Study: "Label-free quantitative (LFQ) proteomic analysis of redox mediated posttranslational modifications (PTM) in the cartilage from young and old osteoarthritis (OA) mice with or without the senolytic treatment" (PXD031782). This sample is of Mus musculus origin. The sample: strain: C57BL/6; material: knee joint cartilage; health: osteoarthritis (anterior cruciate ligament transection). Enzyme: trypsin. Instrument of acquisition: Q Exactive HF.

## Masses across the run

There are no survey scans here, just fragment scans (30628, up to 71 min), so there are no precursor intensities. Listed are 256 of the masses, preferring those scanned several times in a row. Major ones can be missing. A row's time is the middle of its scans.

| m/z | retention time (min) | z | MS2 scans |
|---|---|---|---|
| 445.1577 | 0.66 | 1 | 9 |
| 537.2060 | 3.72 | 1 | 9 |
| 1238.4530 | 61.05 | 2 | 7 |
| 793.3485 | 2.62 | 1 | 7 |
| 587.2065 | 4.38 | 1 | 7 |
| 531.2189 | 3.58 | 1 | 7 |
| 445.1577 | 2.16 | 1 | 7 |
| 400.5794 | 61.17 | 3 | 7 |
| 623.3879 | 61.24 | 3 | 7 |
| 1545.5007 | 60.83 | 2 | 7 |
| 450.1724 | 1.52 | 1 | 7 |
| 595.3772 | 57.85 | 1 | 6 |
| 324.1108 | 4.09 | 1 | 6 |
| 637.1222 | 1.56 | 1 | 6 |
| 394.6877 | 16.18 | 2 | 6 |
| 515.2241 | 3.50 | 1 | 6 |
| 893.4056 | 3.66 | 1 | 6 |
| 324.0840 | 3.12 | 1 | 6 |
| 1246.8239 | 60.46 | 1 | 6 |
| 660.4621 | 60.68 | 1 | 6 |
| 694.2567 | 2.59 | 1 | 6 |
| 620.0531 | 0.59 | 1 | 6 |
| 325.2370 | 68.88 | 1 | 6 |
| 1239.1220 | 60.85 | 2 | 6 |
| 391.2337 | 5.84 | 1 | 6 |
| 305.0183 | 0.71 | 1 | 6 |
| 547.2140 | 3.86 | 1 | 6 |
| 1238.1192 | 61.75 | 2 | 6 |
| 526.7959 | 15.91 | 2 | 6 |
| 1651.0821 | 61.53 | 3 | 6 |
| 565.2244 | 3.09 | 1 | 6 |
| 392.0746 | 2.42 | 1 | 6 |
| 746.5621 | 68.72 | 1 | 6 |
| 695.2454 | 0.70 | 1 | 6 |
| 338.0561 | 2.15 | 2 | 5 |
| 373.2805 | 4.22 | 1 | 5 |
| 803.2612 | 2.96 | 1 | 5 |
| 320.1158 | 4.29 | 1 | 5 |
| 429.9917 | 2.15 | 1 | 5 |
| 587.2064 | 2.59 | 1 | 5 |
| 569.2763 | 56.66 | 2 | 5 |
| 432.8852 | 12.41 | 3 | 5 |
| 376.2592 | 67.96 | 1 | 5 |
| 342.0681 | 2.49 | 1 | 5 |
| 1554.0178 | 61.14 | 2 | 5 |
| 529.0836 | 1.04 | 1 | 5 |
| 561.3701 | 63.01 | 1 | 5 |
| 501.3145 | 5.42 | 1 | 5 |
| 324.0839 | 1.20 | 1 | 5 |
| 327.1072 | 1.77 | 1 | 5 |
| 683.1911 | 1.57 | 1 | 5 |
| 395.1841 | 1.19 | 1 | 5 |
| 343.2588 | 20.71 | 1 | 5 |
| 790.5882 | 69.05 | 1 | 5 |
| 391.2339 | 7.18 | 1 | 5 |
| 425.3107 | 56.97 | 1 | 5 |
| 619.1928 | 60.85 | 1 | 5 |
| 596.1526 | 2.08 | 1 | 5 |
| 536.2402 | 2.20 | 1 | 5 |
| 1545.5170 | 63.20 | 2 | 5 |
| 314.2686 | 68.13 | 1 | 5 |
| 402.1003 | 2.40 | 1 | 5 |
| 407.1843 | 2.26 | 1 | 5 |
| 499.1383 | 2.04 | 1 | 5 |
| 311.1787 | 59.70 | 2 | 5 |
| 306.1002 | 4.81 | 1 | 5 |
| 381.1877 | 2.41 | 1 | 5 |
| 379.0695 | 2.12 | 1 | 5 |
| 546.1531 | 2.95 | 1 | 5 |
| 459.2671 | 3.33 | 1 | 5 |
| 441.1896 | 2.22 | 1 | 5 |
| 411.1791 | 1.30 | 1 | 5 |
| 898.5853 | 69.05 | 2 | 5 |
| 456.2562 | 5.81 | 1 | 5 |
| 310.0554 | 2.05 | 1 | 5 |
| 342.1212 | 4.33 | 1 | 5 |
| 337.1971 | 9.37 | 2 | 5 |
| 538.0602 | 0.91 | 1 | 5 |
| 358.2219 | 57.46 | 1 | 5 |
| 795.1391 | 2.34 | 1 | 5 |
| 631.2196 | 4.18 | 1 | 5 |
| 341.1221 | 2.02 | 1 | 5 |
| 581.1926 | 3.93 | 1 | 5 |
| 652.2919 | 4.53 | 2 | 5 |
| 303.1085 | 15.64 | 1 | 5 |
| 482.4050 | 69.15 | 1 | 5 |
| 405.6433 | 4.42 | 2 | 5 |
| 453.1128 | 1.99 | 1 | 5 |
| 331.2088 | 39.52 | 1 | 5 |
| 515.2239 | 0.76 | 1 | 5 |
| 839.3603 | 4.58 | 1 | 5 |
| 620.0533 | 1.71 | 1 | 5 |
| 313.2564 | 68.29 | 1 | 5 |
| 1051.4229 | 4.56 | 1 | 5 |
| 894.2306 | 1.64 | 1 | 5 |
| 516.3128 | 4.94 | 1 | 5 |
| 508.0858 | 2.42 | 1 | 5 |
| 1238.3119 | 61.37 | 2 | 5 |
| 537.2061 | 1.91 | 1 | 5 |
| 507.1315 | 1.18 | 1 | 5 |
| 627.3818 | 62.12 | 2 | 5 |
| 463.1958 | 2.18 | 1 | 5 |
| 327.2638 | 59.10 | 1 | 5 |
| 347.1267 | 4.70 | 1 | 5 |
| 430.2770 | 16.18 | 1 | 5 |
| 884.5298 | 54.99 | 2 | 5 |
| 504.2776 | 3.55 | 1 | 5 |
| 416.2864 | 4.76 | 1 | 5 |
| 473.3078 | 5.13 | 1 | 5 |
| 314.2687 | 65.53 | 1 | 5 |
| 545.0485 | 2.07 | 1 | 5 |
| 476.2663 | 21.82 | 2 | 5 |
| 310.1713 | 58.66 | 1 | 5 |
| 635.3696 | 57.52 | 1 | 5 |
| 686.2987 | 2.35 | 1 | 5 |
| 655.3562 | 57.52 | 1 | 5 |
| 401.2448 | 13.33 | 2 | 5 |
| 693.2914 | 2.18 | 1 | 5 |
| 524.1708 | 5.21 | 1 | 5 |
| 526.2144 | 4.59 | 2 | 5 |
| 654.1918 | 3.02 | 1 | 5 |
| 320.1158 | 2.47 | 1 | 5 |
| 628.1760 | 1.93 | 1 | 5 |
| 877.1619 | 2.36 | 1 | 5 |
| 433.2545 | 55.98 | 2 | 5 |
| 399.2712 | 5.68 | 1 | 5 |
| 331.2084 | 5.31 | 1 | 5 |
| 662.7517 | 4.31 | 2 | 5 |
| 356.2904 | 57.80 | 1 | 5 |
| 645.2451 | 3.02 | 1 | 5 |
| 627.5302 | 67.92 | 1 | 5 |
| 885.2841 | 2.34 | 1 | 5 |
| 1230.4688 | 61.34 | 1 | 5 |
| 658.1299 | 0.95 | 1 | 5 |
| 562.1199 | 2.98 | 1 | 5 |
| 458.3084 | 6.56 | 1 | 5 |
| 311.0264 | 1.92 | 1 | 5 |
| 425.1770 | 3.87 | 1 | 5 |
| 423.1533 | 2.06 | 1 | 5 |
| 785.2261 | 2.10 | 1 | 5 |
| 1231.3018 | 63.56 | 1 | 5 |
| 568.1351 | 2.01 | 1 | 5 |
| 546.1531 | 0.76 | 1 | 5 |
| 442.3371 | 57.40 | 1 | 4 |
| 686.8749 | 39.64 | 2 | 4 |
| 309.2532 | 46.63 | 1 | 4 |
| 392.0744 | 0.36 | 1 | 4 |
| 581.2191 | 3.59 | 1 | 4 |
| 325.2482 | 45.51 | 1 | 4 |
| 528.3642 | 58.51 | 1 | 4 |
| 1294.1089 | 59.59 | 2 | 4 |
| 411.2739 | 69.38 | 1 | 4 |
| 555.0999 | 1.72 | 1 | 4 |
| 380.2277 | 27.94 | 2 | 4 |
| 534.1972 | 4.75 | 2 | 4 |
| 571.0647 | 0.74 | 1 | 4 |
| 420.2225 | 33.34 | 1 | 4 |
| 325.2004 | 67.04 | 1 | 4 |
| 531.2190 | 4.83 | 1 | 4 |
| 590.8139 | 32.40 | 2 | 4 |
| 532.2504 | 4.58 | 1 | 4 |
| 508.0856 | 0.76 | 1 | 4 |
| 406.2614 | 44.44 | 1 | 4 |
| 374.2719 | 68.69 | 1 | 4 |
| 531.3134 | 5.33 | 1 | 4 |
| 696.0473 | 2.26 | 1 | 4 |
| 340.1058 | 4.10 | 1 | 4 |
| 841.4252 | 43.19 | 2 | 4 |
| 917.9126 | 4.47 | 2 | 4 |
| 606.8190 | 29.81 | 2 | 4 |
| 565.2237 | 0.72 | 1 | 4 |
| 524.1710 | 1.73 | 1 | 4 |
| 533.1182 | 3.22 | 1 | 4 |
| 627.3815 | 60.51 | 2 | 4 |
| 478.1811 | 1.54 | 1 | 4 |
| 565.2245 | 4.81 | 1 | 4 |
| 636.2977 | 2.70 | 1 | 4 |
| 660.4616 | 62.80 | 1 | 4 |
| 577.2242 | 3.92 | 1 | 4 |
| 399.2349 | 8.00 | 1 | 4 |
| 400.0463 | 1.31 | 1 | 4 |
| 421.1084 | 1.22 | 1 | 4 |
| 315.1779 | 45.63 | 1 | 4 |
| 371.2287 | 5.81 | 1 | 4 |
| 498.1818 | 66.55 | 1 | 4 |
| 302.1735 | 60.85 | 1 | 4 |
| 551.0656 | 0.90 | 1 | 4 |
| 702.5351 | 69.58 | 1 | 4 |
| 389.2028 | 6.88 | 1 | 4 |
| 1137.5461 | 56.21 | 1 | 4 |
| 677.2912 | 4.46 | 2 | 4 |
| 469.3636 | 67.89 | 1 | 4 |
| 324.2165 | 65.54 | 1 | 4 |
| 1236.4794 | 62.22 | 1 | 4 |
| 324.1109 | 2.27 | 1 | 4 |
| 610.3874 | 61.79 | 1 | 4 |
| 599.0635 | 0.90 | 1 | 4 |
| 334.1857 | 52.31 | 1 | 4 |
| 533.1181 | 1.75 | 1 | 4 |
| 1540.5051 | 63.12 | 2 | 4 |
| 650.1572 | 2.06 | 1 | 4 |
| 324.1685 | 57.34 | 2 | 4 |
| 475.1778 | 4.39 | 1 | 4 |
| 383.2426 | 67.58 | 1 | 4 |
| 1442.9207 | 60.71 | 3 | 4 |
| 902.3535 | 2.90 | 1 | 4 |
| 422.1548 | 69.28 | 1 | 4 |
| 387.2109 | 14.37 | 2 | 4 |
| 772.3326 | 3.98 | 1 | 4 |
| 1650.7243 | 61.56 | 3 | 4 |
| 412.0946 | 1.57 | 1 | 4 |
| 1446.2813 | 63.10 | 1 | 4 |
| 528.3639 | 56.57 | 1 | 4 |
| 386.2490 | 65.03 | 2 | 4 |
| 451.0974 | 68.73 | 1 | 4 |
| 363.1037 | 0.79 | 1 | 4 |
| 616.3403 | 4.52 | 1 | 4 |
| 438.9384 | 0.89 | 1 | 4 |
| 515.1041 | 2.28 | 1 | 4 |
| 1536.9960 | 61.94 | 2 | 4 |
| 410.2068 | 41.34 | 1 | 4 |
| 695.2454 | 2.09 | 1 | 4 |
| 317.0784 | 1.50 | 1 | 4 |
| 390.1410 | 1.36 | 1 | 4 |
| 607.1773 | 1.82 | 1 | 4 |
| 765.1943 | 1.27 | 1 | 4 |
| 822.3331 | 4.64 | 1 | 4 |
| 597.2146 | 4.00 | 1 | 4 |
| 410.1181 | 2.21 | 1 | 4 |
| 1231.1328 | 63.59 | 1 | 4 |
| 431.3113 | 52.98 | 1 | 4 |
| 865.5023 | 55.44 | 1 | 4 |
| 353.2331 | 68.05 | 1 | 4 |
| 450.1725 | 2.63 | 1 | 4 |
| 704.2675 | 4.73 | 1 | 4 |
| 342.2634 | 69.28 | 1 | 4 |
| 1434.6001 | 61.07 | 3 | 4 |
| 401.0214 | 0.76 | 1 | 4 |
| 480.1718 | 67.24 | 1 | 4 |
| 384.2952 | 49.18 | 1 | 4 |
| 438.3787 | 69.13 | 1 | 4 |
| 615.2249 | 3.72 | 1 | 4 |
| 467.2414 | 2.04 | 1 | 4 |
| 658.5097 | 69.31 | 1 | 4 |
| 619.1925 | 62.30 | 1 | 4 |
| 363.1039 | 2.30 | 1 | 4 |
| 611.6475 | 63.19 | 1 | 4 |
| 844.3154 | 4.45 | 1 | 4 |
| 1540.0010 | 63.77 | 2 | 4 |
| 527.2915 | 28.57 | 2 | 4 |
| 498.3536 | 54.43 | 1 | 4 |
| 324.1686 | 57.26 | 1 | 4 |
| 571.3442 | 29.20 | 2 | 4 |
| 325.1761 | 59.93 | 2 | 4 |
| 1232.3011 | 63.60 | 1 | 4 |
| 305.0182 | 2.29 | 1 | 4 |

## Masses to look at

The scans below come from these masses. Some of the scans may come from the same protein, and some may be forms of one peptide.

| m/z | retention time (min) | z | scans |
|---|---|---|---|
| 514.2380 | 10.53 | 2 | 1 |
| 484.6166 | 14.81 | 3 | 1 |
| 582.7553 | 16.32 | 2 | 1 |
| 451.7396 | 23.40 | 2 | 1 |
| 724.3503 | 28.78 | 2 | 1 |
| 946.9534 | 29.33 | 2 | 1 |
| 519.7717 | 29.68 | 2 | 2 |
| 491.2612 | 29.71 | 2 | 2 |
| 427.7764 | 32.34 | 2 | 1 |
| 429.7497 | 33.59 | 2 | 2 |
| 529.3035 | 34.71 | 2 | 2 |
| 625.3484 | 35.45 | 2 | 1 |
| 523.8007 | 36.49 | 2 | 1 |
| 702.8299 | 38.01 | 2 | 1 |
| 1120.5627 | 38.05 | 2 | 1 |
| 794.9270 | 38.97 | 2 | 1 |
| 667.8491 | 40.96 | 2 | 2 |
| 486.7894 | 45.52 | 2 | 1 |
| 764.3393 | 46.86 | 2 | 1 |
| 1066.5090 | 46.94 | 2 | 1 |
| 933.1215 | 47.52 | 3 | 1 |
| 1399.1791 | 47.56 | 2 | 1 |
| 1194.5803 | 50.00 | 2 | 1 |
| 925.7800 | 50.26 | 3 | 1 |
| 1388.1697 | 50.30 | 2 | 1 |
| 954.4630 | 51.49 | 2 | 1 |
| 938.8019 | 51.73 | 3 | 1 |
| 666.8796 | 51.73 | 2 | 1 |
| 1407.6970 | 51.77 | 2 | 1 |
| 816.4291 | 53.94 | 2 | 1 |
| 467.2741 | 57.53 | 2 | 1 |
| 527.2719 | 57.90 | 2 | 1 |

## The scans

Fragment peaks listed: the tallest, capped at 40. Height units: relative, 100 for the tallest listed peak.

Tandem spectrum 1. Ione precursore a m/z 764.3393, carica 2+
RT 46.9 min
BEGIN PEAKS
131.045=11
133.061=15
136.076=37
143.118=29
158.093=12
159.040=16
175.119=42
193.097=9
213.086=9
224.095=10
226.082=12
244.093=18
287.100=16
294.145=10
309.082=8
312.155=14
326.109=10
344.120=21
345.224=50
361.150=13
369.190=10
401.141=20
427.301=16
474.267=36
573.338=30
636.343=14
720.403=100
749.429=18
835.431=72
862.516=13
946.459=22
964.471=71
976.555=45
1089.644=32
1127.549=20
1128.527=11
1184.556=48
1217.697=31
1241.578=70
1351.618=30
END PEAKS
Peak labels: 720.40 = y6, 835.43 = y7, 964.47 = y8, 1241.58 = y11, 345.22 = y3, 1184.56 = y10, 175.12 = y1, 136.08 = imm Y, 474.27 = y4, 573.34 = y5, 1351.62 = y12-H2O, 946.46 = y8-H2O, 344.12 = b3, 401.14 = b4, 287.10 = b2, 159.04 = b1, 158.09 = y1-NH3, 131.05 = a1, 326.11 = b3-H2O
Possible peptides: {"[+43.0058]-DQGGYEDFVEGLR": "90%"}

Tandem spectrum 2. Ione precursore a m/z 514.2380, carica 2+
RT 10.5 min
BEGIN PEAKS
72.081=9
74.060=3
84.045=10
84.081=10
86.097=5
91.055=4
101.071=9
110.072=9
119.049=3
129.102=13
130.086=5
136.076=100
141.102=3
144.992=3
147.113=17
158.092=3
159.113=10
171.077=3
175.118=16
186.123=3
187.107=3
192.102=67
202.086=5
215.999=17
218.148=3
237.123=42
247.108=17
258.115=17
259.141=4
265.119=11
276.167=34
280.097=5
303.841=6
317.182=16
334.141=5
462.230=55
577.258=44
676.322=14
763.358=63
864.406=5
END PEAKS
Peak labels: 136.08 = imm Y, 763.36 = y7, 462.23 = y4, 577.26 = y5, 237.12 = a2, 276.17 = y2, 247.11 = b2-H2O, 175.12 = y1, 676.32 = y6, 265.12 = b2, 159.11 = internal SV-CO, 84.05 = imm E-H2O, 72.08 = imm V, 334.14 = b3-H2O, 864.41 = y8, 259.14 = y2-NH3, 187.11 = internal SV, 158.09 = y1-NH3, 74.06 = imm T
Possible peptides: {"YTSVDGETR": "99%"}

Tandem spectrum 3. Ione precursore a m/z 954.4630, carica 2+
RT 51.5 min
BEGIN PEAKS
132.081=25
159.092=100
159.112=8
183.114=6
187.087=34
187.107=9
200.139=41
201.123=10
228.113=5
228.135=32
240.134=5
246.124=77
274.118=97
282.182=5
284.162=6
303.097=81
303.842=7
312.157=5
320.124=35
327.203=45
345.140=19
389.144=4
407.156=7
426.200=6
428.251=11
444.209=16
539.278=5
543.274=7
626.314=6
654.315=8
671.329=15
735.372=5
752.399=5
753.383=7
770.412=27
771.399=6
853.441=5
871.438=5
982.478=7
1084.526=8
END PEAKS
Peak labels: 159.09 = imm W, 274.12 = internal SW, 246.12 = internal SW-CO, 327.20 = b3, 200.14 = a2, 320.12 = y2, 228.14 = b2, 770.41 = b7, 345.14 = internal TDQ, 444.21 = internal VTDQ, 428.25 = b4, 201.12 = internal VT, 187.11 = internal SV, 159.11 = internal SV-CO, 1084.53 = b10-NH3, 654.32 = b6-NH3, 982.48 = b9-H2O, 753.38 = b7-NH3, 407.16 = y3, 543.27 = b5, 183.11 = internal VT-H2O, 853.44 = b8-H2O, 752.40 = b7-H2O, 389.14 = y3-H2O
Possible peptides: {"NLVTDQVTETTLSVSWD": "99%"}

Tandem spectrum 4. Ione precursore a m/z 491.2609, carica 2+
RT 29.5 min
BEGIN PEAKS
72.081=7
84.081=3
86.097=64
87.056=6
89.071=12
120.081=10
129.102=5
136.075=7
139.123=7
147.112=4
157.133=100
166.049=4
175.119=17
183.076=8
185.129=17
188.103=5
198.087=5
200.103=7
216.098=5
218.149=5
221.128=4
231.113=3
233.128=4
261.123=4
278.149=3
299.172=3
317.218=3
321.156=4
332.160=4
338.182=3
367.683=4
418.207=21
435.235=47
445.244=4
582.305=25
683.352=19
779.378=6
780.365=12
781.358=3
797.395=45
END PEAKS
Peak labels: 157.13 = a2, 86.10 = imm L/I, 435.24 = y3, 797.40 = y6, 582.31 = y4, 418.21 = y3-NH3, 683.35 = y5, 175.12 = y1, 185.13 = b2, 780.37 = y6-NH3, 120.08 = imm F, 136.08 = imm Y, 779.38 = y6-H2O, 87.06 = imm N, 216.10 = internal NT, 198.09 = internal NT-H2O, 188.10 = internal NT-CO, 261.12 = internal PY, 233.13 = internal PY-CO, 321.16 = y2-NH3, 299.17 = b3, 338.18 = y2
Possible peptides: {"AINTFPYR": "99%"}

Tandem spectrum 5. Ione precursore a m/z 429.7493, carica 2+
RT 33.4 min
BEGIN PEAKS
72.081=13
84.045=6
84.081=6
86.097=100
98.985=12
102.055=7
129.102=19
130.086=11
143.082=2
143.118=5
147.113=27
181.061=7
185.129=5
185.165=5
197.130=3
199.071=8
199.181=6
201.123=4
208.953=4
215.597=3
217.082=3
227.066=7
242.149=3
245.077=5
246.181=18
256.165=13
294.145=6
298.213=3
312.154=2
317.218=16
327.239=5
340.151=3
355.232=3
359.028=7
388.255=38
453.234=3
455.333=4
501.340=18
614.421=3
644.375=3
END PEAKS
Peak labels: 86.10 = imm L/I, 388.26 = y4, 147.11 = y1, 129.10 = y1-H2O, 246.18 = y2, 501.34 = y5, 317.22 = y3, 256.17 = internal LAA, 72.08 = imm V, 130.09 = y1-NH3, 227.07 = b2-H2O, 102.06 = a1, 84.08 = imm K-NH3, 84.05 = imm E-H2O, 245.08 = b2, 185.13 = internal LA, 340.15 = b3-H2O, 217.08 = a2, 614.42 = y6, 355.23 = internal LAAV, 453.23 = b4-H2O, 298.21 = internal LLA, 242.15 = internal AAV, 143.08 = internal AA
Possible peptides: {"EDLLAAVK": "99%"}

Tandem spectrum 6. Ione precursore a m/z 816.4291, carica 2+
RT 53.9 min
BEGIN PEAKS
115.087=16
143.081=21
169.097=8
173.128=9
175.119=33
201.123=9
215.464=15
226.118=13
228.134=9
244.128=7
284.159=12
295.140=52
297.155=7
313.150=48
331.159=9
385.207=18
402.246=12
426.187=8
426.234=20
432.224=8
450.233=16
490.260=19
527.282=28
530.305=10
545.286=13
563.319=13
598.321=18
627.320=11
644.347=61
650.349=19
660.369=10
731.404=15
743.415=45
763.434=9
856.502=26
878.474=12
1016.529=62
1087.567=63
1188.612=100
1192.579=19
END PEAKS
Peak labels: 1188.61 = y10, 1087.57 = y9, 1016.53 = y8, 644.35 = y5, 313.15 = b3-H2O, 743.42 = y6, 175.12 = y1, 527.28 = b5-H2O, 856.50 = y7, 143.08 = b1, 426.23 = b4-H2O, 598.32 = b6-H2O, 115.09 = a1, 545.29 = b5, 226.12 = b2-H2O, 402.25 = y3, 627.32 = y5-NH3, 530.31 = y4, 201.12 = internal SL, 331.16 = b3, 173.13 = internal SL-CO, 228.13 = internal NL, 244.13 = b2
Possible peptides: {"[+43.0058]-VTSLTAC[+57.0215]LVNQNLR": "90%"}

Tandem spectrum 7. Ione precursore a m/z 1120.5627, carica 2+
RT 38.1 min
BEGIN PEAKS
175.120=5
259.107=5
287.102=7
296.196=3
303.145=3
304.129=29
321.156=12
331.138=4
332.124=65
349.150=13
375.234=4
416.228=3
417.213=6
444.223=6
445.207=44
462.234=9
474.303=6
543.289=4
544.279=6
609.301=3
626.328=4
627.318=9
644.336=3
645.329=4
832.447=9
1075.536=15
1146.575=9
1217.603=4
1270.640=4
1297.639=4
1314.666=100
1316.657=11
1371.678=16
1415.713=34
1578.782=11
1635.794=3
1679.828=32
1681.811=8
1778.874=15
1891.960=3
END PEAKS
Peak labels: none
Possible peptides: unassigned

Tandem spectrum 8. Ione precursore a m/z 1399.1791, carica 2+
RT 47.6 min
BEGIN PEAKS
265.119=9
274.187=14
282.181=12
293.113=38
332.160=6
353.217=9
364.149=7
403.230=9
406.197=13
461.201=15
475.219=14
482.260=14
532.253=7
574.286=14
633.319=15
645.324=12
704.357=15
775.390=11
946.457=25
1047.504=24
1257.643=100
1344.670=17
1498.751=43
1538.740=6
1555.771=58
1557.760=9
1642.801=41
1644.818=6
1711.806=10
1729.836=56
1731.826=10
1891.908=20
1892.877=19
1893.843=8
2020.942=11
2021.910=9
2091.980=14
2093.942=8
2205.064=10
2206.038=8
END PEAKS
Peak labels: 1257.64 = y12, 1555.77 = y16, 1729.84 = y18, 1498.75 = y15, 1642.80 = y17, 293.11 = b2, 946.46 = y9, 1047.50 = y10, 1344.67 = y13, 704.36 = y6, 633.32 = y5, 574.29 = b5-H2O, 274.19 = y2, 475.22 = b4-H2O, 406.20 = b3, 775.39 = y7, 403.23 = y3, 265.12 = a2, 364.15 = internal AEY, 1538.74 = y16-NH3
Possible peptides: {"YEISVIAEYSSGPGSPLTGNAATEEVR": "99%"}

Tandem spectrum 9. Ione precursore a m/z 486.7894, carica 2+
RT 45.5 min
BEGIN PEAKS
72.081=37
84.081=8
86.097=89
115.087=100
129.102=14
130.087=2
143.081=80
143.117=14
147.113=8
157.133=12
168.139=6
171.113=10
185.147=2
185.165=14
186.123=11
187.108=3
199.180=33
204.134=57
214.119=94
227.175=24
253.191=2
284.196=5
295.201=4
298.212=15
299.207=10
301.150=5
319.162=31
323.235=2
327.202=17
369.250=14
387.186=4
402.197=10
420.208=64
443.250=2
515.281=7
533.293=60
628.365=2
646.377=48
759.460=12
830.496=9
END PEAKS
Peak labels: 115.09 = a1, 214.12 = b2, 86.10 = imm L/I, 143.08 = b1, 420.21 = y4, 533.29 = y5, 204.13 = y2, 646.38 = y6, 72.08 = imm V, 199.18 = internal II-CO, 319.16 = y3, 227.18 = internal II, 327.20 = b3, 298.21 = internal AII, 129.10 = y1-H2O, 759.46 = y7, 186.12 = a2, 402.20 = y4-H2O, 299.21 = a3, 830.50 = y8, 147.11 = y1, 84.08 = imm K-NH3, 515.28 = y5-H2O, 301.15 = y3-H2O, 387.19 = internal ITDG, 187.11 = y2-NH3, 443.25 = internal IITD, 628.37 = y6-H2O, 130.09 = y1-NH3
Possible peptides: {"[+43.0058]-VAIIITDGK": "90%"}

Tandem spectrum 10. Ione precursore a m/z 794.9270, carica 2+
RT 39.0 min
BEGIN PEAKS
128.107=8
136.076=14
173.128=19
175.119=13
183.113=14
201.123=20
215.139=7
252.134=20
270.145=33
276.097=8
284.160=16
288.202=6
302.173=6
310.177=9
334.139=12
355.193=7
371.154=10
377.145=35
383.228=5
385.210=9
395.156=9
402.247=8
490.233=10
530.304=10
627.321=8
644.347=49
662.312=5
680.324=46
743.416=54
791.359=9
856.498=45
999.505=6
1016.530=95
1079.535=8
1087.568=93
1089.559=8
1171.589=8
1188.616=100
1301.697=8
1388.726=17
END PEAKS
Against scan 6, this peptide measures about 43.00 Da lighter. The peaks in common include that scan's y3, y4, y5, y6, y7, y8, y9 and y10. Shifted by that mass: scan 6's b2 to 201.12.
Peak labels: 1188.62 = y10, 1016.53 = y8, 1087.57 = y9, 743.42 = y6, 644.35 = y5, 856.50 = y7, 270.15 = b3-H2O, 201.12 = b2, 173.13 = a2, 1388.73 = y12, 284.16 = internal TSL-H2O, 183.11 = b2-H2O, 175.12 = y1, 530.30 = y4, 627.32 = y5-NH3, 402.25 = y3, 1301.70 = y11, 1171.59 = y10-NH3, 215.14 = internal LT, 288.20 = y2, 302.17 = internal TSL, 999.51 = y8-NH3, 383.23 = b4-H2O
Possible peptides: {"VTSLTAC[+57.0215]LVNQNLR": "99%"}

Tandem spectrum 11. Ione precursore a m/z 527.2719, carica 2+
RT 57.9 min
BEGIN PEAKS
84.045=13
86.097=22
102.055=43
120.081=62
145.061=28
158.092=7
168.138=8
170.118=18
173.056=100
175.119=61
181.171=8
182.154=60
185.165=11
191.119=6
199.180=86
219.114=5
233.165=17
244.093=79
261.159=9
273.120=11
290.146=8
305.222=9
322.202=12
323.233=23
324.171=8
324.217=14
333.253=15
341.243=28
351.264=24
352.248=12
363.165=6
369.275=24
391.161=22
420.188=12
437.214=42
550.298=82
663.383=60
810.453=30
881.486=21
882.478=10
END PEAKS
Peak labels: 173.06 = b1, 550.30 = y4, 244.09 = b2, 120.08 = imm F, 175.12 = y1, 663.38 = y5, 102.06 = imm E, 437.21 = y3, 810.45 = y6, 145.06 = a1, 86.10 = imm L/I, 391.16 = b3, 881.49 = y7, 233.17 = internal FL-CO, 84.05 = imm E-H2O, 420.19 = y3-NH3, 273.12 = y2-NH3, 261.16 = internal FL, 290.15 = y2, 158.09 = y1-NH3, 363.17 = a3, 191.12 = internal AF-CO, 219.11 = internal AF
Possible peptides: {"[+43.0058]-EAFLLFDR": "90%"}

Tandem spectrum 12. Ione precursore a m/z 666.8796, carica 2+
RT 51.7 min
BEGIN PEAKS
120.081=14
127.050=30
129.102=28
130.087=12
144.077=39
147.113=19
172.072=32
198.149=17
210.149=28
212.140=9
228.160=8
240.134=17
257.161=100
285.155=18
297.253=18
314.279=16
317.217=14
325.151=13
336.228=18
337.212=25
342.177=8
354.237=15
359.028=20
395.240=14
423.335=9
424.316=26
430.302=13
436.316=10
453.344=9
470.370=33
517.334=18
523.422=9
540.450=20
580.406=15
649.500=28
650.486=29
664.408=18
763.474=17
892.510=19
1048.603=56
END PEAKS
Peak labels: 257.16 = a2, 1048.60 = y10, 144.08 = a1, 172.07 = b1, 129.10 = y1-H2O, 892.51 = y8, 147.11 = y1, 664.41 = y6, 517.33 = y5, 285.16 = b2, 763.47 = y7, 120.08 = imm F, 317.22 = y3, 430.30 = y4, 325.15 = b3-NH3, 130.09 = y1-NH3, 342.18 = b3
Possible peptides: {"[+57.0215]-NIGVEVFSLGIK": "85%"}

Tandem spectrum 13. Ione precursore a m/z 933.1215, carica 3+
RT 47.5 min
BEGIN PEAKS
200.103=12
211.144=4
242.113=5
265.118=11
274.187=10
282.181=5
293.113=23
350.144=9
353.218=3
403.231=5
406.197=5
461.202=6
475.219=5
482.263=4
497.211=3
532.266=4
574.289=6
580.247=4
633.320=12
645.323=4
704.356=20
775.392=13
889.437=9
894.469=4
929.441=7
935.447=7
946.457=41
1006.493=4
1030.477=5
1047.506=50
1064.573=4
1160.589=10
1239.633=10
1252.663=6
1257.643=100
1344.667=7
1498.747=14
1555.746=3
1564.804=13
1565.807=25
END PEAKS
The same neutral mass as scan 8, in a different charge state and at about the same time. Shared peaks include scan 8's y5, y6, y7, y9, y10, y12, y13 and y15.
Peak labels: 1257.64 = y12, 1047.51 = y10, 946.46 = y9, 293.11 = b2, 704.36 = y6, 1498.75 = y15, 775.39 = y7, 633.32 = y5, 265.12 = a2, 1160.59 = y11, 274.19 = y2, 1239.63 = y12-H2O, 889.44 = y8, 1344.67 = y13, 574.29 = b5-H2O, 406.20 = b3, 403.23 = y3, 242.11 = internal SGP, 475.22 = b4-H2O, 1030.48 = y10-NH3, 211.14 = internal PL
Possible peptides: {"YEISVIAEYSSGPGSPLTGNAATEEVR": "99%"}

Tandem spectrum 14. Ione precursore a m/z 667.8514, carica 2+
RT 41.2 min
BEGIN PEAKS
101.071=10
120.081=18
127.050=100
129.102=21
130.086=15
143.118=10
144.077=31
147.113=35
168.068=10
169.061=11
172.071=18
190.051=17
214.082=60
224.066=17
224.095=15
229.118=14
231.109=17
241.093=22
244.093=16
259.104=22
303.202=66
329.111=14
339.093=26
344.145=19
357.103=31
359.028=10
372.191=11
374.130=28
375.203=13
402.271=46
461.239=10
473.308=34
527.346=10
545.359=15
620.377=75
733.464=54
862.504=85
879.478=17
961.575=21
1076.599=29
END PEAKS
Peak labels: 862.50 = y8, 620.38 = y6, 303.20 = y3, 733.46 = y7, 402.27 = y4, 147.11 = y1, 473.31 = y5, 357.10 = b3-NH3, 144.08 = a1, 1076.60 = y10, 374.13 = b3, 241.09 = b2-H2O, 259.10 = b2, 961.58 = y9, 129.10 = y1-H2O, 344.15 = internal DVE, 120.08 = imm F, 172.07 = b1, 231.11 = a2, 130.09 = y1-NH3, 229.12 = internal VE, 375.20 = internal FAVG, 461.24 = internal EIFA
Possible peptides: {"[+57.0215]-NSDVEIFAVGVK": "80%"}

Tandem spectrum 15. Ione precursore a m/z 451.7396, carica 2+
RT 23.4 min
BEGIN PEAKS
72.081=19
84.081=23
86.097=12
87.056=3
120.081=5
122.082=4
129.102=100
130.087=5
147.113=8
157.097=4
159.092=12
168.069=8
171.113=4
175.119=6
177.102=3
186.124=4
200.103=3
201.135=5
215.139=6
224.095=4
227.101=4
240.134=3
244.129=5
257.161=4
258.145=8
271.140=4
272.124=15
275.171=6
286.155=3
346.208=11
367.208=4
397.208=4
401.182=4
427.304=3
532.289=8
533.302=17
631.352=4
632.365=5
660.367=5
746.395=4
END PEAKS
Peak labels: 129.10 = a1, 84.08 = imm K-NH3, 72.08 = imm V, 272.12 = b2, 159.09 = imm W, 346.21 = y3, 147.11 = y1, 532.29 = y4, 258.15 = y2-NH3, 275.17 = y2, 244.13 = a2, 130.09 = y1-NH3, 257.16 = y2-H2O, 401.18 = internal DVW, 157.10 = b1, 631.35 = y5, 200.10 = internal AQ, 286.16 = internal VW
Possible peptides: {"[+57.0215]-VDVWAQK": "85%"}

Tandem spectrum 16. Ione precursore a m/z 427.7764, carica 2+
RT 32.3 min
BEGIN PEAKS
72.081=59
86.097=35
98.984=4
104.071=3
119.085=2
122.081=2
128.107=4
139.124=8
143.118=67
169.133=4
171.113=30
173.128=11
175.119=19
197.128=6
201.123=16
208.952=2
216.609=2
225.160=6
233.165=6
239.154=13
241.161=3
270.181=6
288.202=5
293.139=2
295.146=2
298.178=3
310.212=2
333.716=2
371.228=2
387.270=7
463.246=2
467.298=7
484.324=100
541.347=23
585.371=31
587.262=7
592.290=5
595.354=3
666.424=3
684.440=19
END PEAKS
Peak labels: 484.32 = y4, 143.12 = a1, 72.08 = imm V, 86.10 = imm L/I, 171.11 = b1, 175.12 = y1, 684.44 = y6, 201.12 = internal TV, 173.13 = internal TV-CO, 467.30 = y4-NH3, 197.13 = internal VP, 288.20 = y2, 169.13 = internal VP-CO, 666.42 = y6-H2O, 310.21 = internal VPI, 371.23 = b3, 333.72 = y6-H2O^2
Possible peptides: {"[+57.0215]-ITVVPIR": "40%", "[+57.0215]-IVTVPIR": "25%"}
The peaks leave doubt about the order of one residue pair.

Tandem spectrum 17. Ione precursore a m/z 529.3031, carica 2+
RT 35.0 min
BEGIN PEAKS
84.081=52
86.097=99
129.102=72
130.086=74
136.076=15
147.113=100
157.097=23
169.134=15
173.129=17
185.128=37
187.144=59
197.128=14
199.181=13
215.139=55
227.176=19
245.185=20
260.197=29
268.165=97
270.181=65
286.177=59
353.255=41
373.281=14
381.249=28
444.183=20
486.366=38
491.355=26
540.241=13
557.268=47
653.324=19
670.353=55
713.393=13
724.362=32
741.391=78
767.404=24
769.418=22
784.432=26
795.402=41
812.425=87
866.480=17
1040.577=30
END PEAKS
Peak labels: 147.11 = y1, 86.10 = imm L/I, 812.43 = b7, 741.39 = b6, 130.09 = y1-NH3, 129.10 = y1-H2O, 670.35 = b5, 84.08 = imm K-NH3, 557.27 = b4, 795.40 = b7-NH3, 185.13 = internal LA, 724.36 = b6-NH3, 784.43 = a7, 444.18 = b3, 227.18 = internal LL, 653.32 = b5-NH3, 540.24 = b4-NH3, 199.18 = internal LL-CO, 713.39 = a6
Possible peptides: {"[+43.0058]-REDLLAAVK": "80%"}

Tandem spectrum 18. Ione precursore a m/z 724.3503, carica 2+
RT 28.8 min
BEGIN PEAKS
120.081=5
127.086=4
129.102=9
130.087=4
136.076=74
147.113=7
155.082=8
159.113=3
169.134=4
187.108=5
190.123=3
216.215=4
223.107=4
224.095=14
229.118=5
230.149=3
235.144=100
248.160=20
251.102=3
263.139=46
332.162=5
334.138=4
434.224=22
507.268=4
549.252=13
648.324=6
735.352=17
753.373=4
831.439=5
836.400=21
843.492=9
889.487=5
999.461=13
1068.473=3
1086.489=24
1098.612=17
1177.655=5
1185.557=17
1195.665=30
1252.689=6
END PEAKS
Peak labels: 235.14 = a2, 136.08 = imm Y, 263.14 = b2, 1086.49 = y10, 434.22 = y4, 836.40 = y8, 248.16 = y2, 1185.56 = y11, 735.35 = y7, 549.25 = y5, 999.46 = y9, 129.10 = y1-H2O, 147.11 = y1, 648.32 = y6, 187.11 = internal VS, 130.09 = y1-NH3, 223.11 = internal SY-CO, 230.15 = y2-H2O, 251.10 = internal SY, 159.11 = internal VS-CO
Possible peptides: {"YVVSYTSVDGETK": "99%"}
Probable second peptide in the scan: VPGPPGTPQVTAVTK (2+, m/z 724.91): 831.44 = b9, 843.49 = y8, 1098.61 = y11, 1195.67 = y12, 1252.69 = y13

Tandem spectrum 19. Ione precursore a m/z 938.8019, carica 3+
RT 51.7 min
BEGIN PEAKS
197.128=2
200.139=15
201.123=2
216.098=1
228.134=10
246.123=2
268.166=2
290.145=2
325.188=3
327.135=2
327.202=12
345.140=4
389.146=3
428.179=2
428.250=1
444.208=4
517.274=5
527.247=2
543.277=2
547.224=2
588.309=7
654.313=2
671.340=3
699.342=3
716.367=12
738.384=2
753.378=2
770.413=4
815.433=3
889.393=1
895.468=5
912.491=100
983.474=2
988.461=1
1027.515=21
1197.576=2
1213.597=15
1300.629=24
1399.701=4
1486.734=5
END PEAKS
Peak labels: 912.49 = y8, 1300.63 = y11, 1027.52 = y9, 1213.60 = y10, 200.14 = a2, 716.37 = y6, 327.20 = b3, 228.13 = b2, 588.31 = y5, 895.47 = y8-NH3, 1486.73 = y13, 517.27 = y4, 345.14 = internal TDQ, 1399.70 = y12, 444.21 = internal VTDQ, 770.41 = b7, 325.19 = internal PVQ, 699.34 = y6-NH3, 815.43 = y7, 389.15 = internal SWD, 671.34 = b6, 290.15 = y2, 753.38 = b7-NH3, 197.13 = internal PV, 1197.58 = b11-H2O, 543.28 = b5, 201.12 = internal VT, 983.47 = b9-NH3, 654.31 = b6-NH3, 428.25 = b4, 216.10 = internal NT
Possible peptides: {"NLVTDQVTENTLSVSWDPVQANIDR": "99%"}

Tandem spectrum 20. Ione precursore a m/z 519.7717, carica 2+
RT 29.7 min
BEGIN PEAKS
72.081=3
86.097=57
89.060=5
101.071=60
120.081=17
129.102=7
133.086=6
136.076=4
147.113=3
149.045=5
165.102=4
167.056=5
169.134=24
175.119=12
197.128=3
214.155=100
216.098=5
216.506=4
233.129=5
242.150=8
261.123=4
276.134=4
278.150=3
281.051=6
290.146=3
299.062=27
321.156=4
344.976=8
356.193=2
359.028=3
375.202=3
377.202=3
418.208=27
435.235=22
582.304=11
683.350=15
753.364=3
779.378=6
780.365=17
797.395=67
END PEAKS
Relative to scan 4, the neutral mass is about 57.02 Da heavier. Recurring here: scan 4's y1, y3, y4, y5 and y6. Moved by the same mass: that scan's b2 to 242.15, b3 to 356.19.
Peak labels: 214.16 = a2, 797.40 = y6, 101.07 = a1, 86.10 = imm L/I, 418.21 = y3-NH3, 435.24 = y3, 780.37 = y6-NH3, 120.08 = imm F, 683.35 = y5, 175.12 = y1, 582.30 = y4, 242.15 = b2, 779.38 = y6-H2O, 233.13 = internal PY-CO, 216.10 = internal NT, 261.12 = internal PY, 321.16 = y2-NH3, 136.08 = imm Y, 356.19 = b3
Possible peptides: {"[+57.0215]-AINTFPYR": "70%"}

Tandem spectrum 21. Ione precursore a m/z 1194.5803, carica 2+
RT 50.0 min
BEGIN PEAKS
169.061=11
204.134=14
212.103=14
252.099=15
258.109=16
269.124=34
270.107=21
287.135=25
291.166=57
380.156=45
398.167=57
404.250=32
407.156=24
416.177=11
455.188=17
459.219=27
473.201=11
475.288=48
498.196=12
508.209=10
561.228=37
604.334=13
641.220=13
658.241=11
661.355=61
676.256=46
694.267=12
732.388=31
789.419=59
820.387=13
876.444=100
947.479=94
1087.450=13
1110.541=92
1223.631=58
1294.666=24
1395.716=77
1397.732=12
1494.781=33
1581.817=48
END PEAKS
Peak labels: 876.44 = y10, 947.48 = y11, 1110.54 = y12, 1395.72 = y15, 661.36 = y7, 789.42 = y9, 1223.63 = y13, 398.17 = b4-H2O, 291.17 = y3, 475.29 = y5, 1581.82 = y17, 676.26 = b6-H2O, 561.23 = b5-H2O, 269.12 = internal GTQ-H2O, 1494.78 = y16, 404.25 = y4, 732.39 = y8, 287.14 = internal GTQ, 1294.67 = y14, 407.16 = internal QYD, 270.11 = b3-H2O, 258.11 = internal AGE, 204.13 = y2, 604.33 = y6, 694.27 = b6, 169.06 = b2-H2O, 416.18 = b4
Possible peptides: {"EGTQYDLSVTALYASGAGEALSGK": "99%"}

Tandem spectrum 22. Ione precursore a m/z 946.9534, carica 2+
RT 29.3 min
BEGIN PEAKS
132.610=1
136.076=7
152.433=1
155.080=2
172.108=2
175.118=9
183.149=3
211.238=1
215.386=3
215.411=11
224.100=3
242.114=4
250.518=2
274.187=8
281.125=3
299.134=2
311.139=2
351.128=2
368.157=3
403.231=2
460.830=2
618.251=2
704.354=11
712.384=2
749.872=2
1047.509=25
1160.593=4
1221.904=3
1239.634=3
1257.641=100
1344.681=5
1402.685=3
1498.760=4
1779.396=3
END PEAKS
Compared with scan 13, the neutral mass is about 904.45 Da lighter. The peaks in common include that scan's y2, y3, y6, y10, y11, y12, y13 and y15.
Peak labels: 1257.64 = y12, 1047.51 = y10, 704.35 = y6, 175.12 = y1, 274.19 = y2, 136.08 = imm Y, 1344.68 = y13, 1160.59 = y11, 1498.76 = y15, 242.11 = internal SGP, 1239.63 = y12-H2O, 749.87 = y15^2, 618.25 = b7-H2O, 403.23 = y3, 155.08 = internal GP, 299.13 = internal SGPG
Possible peptides: {"YSSGPGSPLTGNAATEEVR": "99%"}

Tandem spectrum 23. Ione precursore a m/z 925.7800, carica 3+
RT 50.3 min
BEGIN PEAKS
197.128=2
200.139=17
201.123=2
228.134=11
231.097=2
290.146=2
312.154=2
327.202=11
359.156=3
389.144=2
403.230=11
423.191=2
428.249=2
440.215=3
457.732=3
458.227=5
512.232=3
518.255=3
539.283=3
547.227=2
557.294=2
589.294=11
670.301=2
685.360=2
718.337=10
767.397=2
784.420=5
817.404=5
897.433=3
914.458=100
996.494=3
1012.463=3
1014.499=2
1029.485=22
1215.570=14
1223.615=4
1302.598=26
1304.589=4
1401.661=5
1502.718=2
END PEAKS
Peak labels: 914.46 = y8, 1302.60 = y11, 1029.49 = y9, 200.14 = a2, 1215.57 = y10, 327.20 = b3, 228.13 = b2, 403.23 = y3, 589.29 = y5, 718.34 = y6, 458.23 = internal VTEQ, 784.42 = b7, 817.40 = y7, 1401.66 = y12, 457.73 = y8^2, 1012.46 = y9-NH3, 518.26 = y4, 996.49 = b9-H2O, 539.28 = b5-H2O, 512.23 = internal PVEAD, 897.43 = y8-NH3, 359.16 = internal TEQ, 231.10 = internal TE, 1502.72 = y13, 767.40 = b7-NH3, 389.14 = internal SWD, 201.12 = internal VT, 557.29 = b5, 197.13 = internal PV, 312.15 = internal DPV, 428.25 = b4, 290.15 = y2
Possible peptides: {"NLVTEQVTESTATVSWDPVEADIDR": "99%"}

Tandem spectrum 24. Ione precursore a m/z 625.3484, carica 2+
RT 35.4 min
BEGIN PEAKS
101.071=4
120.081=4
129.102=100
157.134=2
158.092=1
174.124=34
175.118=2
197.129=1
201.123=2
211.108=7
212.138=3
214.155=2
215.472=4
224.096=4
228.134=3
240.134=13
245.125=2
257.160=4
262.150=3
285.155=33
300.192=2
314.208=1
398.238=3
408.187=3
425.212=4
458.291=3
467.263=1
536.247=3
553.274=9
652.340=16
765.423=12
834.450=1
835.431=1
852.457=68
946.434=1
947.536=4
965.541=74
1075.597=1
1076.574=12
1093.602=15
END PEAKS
Peak labels: 129.10 = a1, 965.54 = y8, 852.46 = y7, 285.16 = b2, 652.34 = y5, 1093.60 = y9, 1076.57 = y9-NH3, 765.42 = y6, 553.27 = y4, 947.54 = y8-H2O, 257.16 = a2, 101.07 = imm Q, 425.21 = y3, 228.13 = internal VQ, 398.24 = b3, 536.25 = y4-NH3, 408.19 = y3-NH3, 262.15 = y2, 201.12 = internal IS, 175.12 = y1, 245.13 = y2-NH3, 300.19 = internal SLV, 835.43 = y7-NH3, 158.09 = y1-NH3, 314.21 = internal ISL, 467.26 = b4-H2O, 834.45 = y7-H2O
Possible peptides: {"[+57.0215]-VQISLVQYSR": "85%"}

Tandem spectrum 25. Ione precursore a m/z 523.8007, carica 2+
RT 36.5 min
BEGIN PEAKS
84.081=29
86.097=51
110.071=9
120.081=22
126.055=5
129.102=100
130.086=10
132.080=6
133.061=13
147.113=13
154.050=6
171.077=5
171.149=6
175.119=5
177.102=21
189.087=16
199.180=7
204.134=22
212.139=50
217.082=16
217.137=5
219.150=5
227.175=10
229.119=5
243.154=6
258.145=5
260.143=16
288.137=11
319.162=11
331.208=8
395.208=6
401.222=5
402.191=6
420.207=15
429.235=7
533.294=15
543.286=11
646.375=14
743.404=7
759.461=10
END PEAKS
Peak labels: 129.10 = a1, 86.10 = imm L/I, 84.08 = imm K-NH3, 204.13 = y2, 260.14 = a2, 217.08 = internal TD, 189.09 = internal TD-CO, 420.21 = y4, 533.29 = y5, 646.38 = y6, 147.11 = y1, 319.16 = y3, 288.14 = b2, 130.09 = y1-NH3, 759.46 = y7, 227.18 = internal IL, 199.18 = internal IL-CO, 258.15 = y5-H2O^2, 401.22 = b3
Possible peptides: {"[+57.0215]-VMILITDGK": "75%"}

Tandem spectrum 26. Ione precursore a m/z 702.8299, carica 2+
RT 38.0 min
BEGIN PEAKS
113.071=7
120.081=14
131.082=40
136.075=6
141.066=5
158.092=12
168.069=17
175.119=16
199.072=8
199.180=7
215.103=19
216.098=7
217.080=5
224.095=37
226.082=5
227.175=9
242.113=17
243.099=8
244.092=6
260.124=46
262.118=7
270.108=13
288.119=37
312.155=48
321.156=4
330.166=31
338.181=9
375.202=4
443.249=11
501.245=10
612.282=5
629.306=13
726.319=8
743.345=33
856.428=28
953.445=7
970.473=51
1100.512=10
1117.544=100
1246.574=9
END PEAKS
Peak labels: 1117.54 = y8, 970.47 = y7, 260.12 = a2, 131.08 = a1, 288.12 = b2, 743.35 = y5, 856.43 = y6, 175.12 = y1, 120.08 = imm F, 629.31 = y4, 270.11 = b2-H2O, 158.09 = y1-NH3, 1100.51 = y8-NH3, 501.25 = y3, 1246.57 = y9, 338.18 = y2, 726.32 = y5-NH3, 953.45 = y7-NH3, 262.12 = internal FN, 136.08 = imm Y, 612.28 = y4-NH3, 321.16 = y2-NH3, 375.20 = internal FNL
Possible peptides: {"[+57.0215]-TEFNLNQYYR": "85%"}

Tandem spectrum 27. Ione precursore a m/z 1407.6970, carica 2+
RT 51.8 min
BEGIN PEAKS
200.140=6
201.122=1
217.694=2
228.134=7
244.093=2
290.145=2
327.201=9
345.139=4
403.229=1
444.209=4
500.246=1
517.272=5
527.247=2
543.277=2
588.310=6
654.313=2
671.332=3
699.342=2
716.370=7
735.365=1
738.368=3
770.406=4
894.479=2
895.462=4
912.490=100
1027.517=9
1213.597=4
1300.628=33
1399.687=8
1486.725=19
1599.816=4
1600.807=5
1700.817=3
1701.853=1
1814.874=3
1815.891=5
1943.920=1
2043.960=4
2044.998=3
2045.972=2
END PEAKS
The same neutral mass as scan 19, in a different charge state and at about the same time. Recurring here: that scan's y5, y6, y8, y9, y10, y11, y12 and y13.
Peak labels: 912.49 = y8, 1300.63 = y11, 1486.73 = y13, 1027.52 = y9, 327.20 = b3, 1399.69 = y12, 228.13 = b2, 716.37 = y6, 588.31 = y5, 200.14 = a2, 517.27 = y4, 1600.81 = y14 13C, 345.14 = internal TDQ, 444.21 = internal VTDQ, 1599.82 = y14, 770.41 = b7, 895.46 = y8-NH3, 1213.60 = y10, 2045.00 = y18, 671.33 = b6, 290.15 = y2, 543.28 = b5, 654.31 = b6-NH3, 699.34 = y6-NH3, 894.48 = y8-H2O, 244.09 = internal DQ, 403.23 = y3, 500.25 = y4-NH3, 201.12 = internal VT, 1943.92 = y17
Possible peptides: {"NLVTDQVTENTLSVSWDPVQANIDR": "99%"}

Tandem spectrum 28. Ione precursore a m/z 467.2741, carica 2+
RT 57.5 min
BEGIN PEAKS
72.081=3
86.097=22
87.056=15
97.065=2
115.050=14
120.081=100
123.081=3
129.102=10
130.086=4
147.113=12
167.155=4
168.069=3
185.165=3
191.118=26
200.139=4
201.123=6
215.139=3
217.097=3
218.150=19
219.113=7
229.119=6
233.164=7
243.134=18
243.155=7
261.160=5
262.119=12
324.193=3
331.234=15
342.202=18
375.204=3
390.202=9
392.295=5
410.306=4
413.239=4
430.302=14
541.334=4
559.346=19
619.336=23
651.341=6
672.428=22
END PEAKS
Peak labels: 120.08 = imm F, 672.43 = y6, 86.10 = imm L/I, 218.15 = y2, 559.35 = y5, 243.13 = internal LE, 342.20 = internal LEV, 331.23 = y3, 87.06 = a1, 430.30 = y4, 115.05 = b1, 147.11 = y1, 262.12 = b2, 129.10 = y1-H2O, 390.20 = internal FLE, 233.16 = internal FL-CO, 229.12 = internal EV, 201.12 = y2-NH3, 261.16 = internal FL, 130.09 = y1-NH3, 200.14 = y2-H2O, 541.33 = y5-H2O, 413.24 = internal EVLA, 324.19 = internal LEV-H2O, 72.08 = imm V, 375.20 = b3, 215.14 = internal LE-CO
Possible peptides: {"[+43.0058]-AFLEVLAK": "90%"}

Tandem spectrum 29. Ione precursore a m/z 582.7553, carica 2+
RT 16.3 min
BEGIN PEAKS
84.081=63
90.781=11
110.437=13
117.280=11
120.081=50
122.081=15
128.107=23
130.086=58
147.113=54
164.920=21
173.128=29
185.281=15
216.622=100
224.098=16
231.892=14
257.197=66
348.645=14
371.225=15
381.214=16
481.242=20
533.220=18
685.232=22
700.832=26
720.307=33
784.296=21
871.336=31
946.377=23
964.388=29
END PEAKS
Peak labels: 84.08 = imm K-NH3, 130.09 = y1-NH3, 147.11 = y1, 120.08 = imm F, 720.31 = y6, 871.34 = b8, 964.39 = y8, 173.13 = a2, 946.38 = y8-H2O, 784.30 = b7, 533.22 = y9^2, 381.21 = y3
Possible peptides: {"VTDETTDSFK plus a sodium ion in place of a proton (+21.982 Da), site not determined": "90%"}

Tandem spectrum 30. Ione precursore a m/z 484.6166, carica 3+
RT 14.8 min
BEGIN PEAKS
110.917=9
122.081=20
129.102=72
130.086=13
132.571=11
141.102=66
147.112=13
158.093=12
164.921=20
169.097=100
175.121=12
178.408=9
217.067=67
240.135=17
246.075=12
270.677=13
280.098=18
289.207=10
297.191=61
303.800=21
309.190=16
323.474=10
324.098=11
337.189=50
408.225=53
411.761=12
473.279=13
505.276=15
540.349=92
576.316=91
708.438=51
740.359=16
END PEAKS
Peak labels: 169.10 = b2, 540.35 = y5, 576.32 = b7, 129.10 = y1-H2O, 141.10 = a2, 297.19 = internal PAK, 408.23 = b5, 708.44 = y7, 337.19 = b4, 240.14 = b3, 309.19 = a4, 505.28 = b6, 270.68 = y5^2, 147.11 = y1, 130.09 = y1-NH3
Possible peptides: {"APAPAPAPAPAPAKPK": "98%"}

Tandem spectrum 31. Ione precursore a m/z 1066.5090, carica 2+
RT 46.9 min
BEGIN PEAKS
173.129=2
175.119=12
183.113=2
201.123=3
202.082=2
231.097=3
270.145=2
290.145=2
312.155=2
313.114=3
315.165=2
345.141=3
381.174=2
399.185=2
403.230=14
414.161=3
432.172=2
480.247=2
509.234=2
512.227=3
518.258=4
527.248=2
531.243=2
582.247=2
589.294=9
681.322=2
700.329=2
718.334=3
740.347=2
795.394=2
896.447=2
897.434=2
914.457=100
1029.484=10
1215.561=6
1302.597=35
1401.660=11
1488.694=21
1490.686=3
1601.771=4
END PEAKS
Peak labels: 914.46 = y8, 1302.60 = y11, 1488.69 = y13, 403.23 = y3, 175.12 = y1, 1401.66 = y12, 1029.48 = y9, 589.29 = y5, 1215.56 = y10, 1601.77 = y14, 518.26 = y4, 231.10 = internal TE, 718.33 = y6, 345.14 = internal TEN, 201.12 = b2, 183.11 = b2-H2O, 312.16 = b3-H2O, 202.08 = internal NS, 897.43 = y8-NH3, 432.17 = internal TENS, 531.24 = b5, 315.17 = internal NSL, 173.13 = a2, 290.15 = y2, 700.33 = y6-H2O, 896.45 = y8-H2O
Possible peptides: {"VTENSLSVSWDPVEADIDR": "99%"}

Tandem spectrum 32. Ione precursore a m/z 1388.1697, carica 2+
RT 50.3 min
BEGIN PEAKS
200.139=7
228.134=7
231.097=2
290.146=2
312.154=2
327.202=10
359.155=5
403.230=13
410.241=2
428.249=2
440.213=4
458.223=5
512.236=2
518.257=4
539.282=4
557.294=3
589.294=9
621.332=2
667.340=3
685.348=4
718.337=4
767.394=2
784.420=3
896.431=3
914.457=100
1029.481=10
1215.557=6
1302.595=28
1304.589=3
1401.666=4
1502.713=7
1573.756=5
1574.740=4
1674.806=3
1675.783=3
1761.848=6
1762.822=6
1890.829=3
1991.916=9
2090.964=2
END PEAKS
Same neutral mass as scan 23, in a different charge state and at about the same time. Shared peaks include scan 23's y5, y6, y8, y9, y10, y11, y12 and y13.
Peak labels: 914.46 = y8, 1302.60 = y11, 403.23 = y3, 1029.48 = y9, 327.20 = b3, 589.29 = y5, 1991.92 = y18, 228.13 = b2, 1502.71 = y13, 200.14 = a2, 1215.56 = y10, 359.16 = internal TEQ, 1573.76 = y14, 458.22 = internal VTEQ, 539.28 = b5-H2O, 1401.67 = y12, 718.34 = y6, 685.35 = b6, 518.26 = y4, 1674.81 = y15, 557.29 = b5, 784.42 = b7, 667.34 = b6-H2O, 410.24 = b4-H2O, 290.15 = y2, 767.39 = b7-NH3, 231.10 = internal TE, 428.25 = b4, 512.24 = internal PVEAD, 312.15 = internal DPV
Possible peptides: {"NLVTEQVTESTATVSWDPVEADIDR": "99%"}

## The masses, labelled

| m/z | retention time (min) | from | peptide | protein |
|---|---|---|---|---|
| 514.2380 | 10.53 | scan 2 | YTSVDGETR | Tnn |
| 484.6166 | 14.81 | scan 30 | APAPAPAPAPAPAKPK | Myl1 |
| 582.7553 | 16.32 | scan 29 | VTDETTDSFK, carrying a sodium ion in place of a proton (+21.982 Da) at an undetermined site | Col12a1 |
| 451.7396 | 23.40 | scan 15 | [+57.0215]-VDVWAQK | Tnn |
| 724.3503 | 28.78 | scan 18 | YVVSYTSVDGETK | Tnn |
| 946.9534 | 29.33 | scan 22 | YSSGPGSPLTGNAATEEVR | Col12a1 |
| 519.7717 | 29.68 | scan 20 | [+57.0215]-AINTFPYR (uncertain) | Col12a1, if the peptide is right |
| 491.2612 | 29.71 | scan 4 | AINTFPYR | Col12a1 |
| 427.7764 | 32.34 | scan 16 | [+57.0215]-ITVVPIR (only a guess) | Tnn, if the peptide is right |
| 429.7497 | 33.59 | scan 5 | EDLLAAVK | Col12a1 |
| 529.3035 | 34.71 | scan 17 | [+43.0058]-REDLLAAVK (uncertain) | Col12a1, if the peptide is right |
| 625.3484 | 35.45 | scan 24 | [+57.0215]-VQISLVQYSR | Col12a1 |
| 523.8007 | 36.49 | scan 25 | [+57.0215]-VMILITDGK (uncertain) | Col12a1, if the peptide is right |
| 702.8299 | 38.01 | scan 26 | [+57.0215]-TEFNLNQYYR | Col12a1 |
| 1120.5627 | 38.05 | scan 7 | no label | - |
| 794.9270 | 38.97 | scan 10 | VTSLTAC[+57.0215]LVNQNLR | Thy1 |
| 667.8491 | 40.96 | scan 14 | [+57.0215]-NSDVEIFAVGVK (uncertain) | Col12a1, if the peptide is right |
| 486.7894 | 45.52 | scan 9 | [+43.0058]-VAIIITDGK | Col12a1 |
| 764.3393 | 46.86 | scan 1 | [+43.0058]-DQGGYEDFVEGLR | Myl1 |
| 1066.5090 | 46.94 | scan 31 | VTENSLSVSWDPVEADIDR | Tnn |
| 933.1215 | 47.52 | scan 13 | YEISVIAEYSSGPGSPLTGNAATEEVR | Col12a1 |
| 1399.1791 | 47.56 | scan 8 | YEISVIAEYSSGPGSPLTGNAATEEVR | Col12a1 |
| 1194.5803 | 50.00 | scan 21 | EGTQYDLSVTALYASGAGEALSGK | Col12a1 |
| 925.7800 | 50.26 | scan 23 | NLVTEQVTESTATVSWDPVEADIDR | Tnn |
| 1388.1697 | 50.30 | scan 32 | NLVTEQVTESTATVSWDPVEADIDR | Tnn |
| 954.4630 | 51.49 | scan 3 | NLVTDQVTETTLSVSWD | Tnn |
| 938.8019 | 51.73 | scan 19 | NLVTDQVTENTLSVSWDPVQANIDR | Tnn |
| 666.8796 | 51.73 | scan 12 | [+57.0215]-NIGVEVFSLGIK | Col12a1 |
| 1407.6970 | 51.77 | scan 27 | NLVTDQVTENTLSVSWDPVQANIDR | Tnn |
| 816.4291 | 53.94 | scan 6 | [+43.0058]-VTSLTAC[+57.0215]LVNQNLR | Thy1 |
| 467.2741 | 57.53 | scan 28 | [+43.0058]-AFLEVLAK | Col12a1 |
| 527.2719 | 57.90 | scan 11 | [+43.0058]-EAFLLFDR | Myl1 (or a close relative) |

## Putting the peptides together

- Scans 1, 11 and 30: 3 peptides of Myosin light chain 1/3, skeletal muscle isoform (Myl1, P05977). These scans cover residues 13-28, 51-58 and 119-131 of its 188 residues. 1 of the peptides could also come from a close relative.
- Scans 2, 3, 15, 18, 19, 23, 27, 31 and 32: 7 peptides of Tenascin-N (Tnn, Q80Z71). These scans cover residues 542-573, 624-648, 712-728, 773-779, 800-824 and 829-837 of its 1560 residues. Scan 16 may belong here too.
- Scans 4, 5, 8, 9, 12, 13, 21, 22, 24, 26, 28 and 29: 11 peptides of Collagen alpha-1(XII) chain (Col12a1, Q60847). These scans cover residues 190-199, 201-208, 244-252, 266-277, 461-468, 477-486, 506-513, 731-740, 788-814 and 875-898 of its 3120 residues. Scans 14, 17, 20 and 25 may belong here too.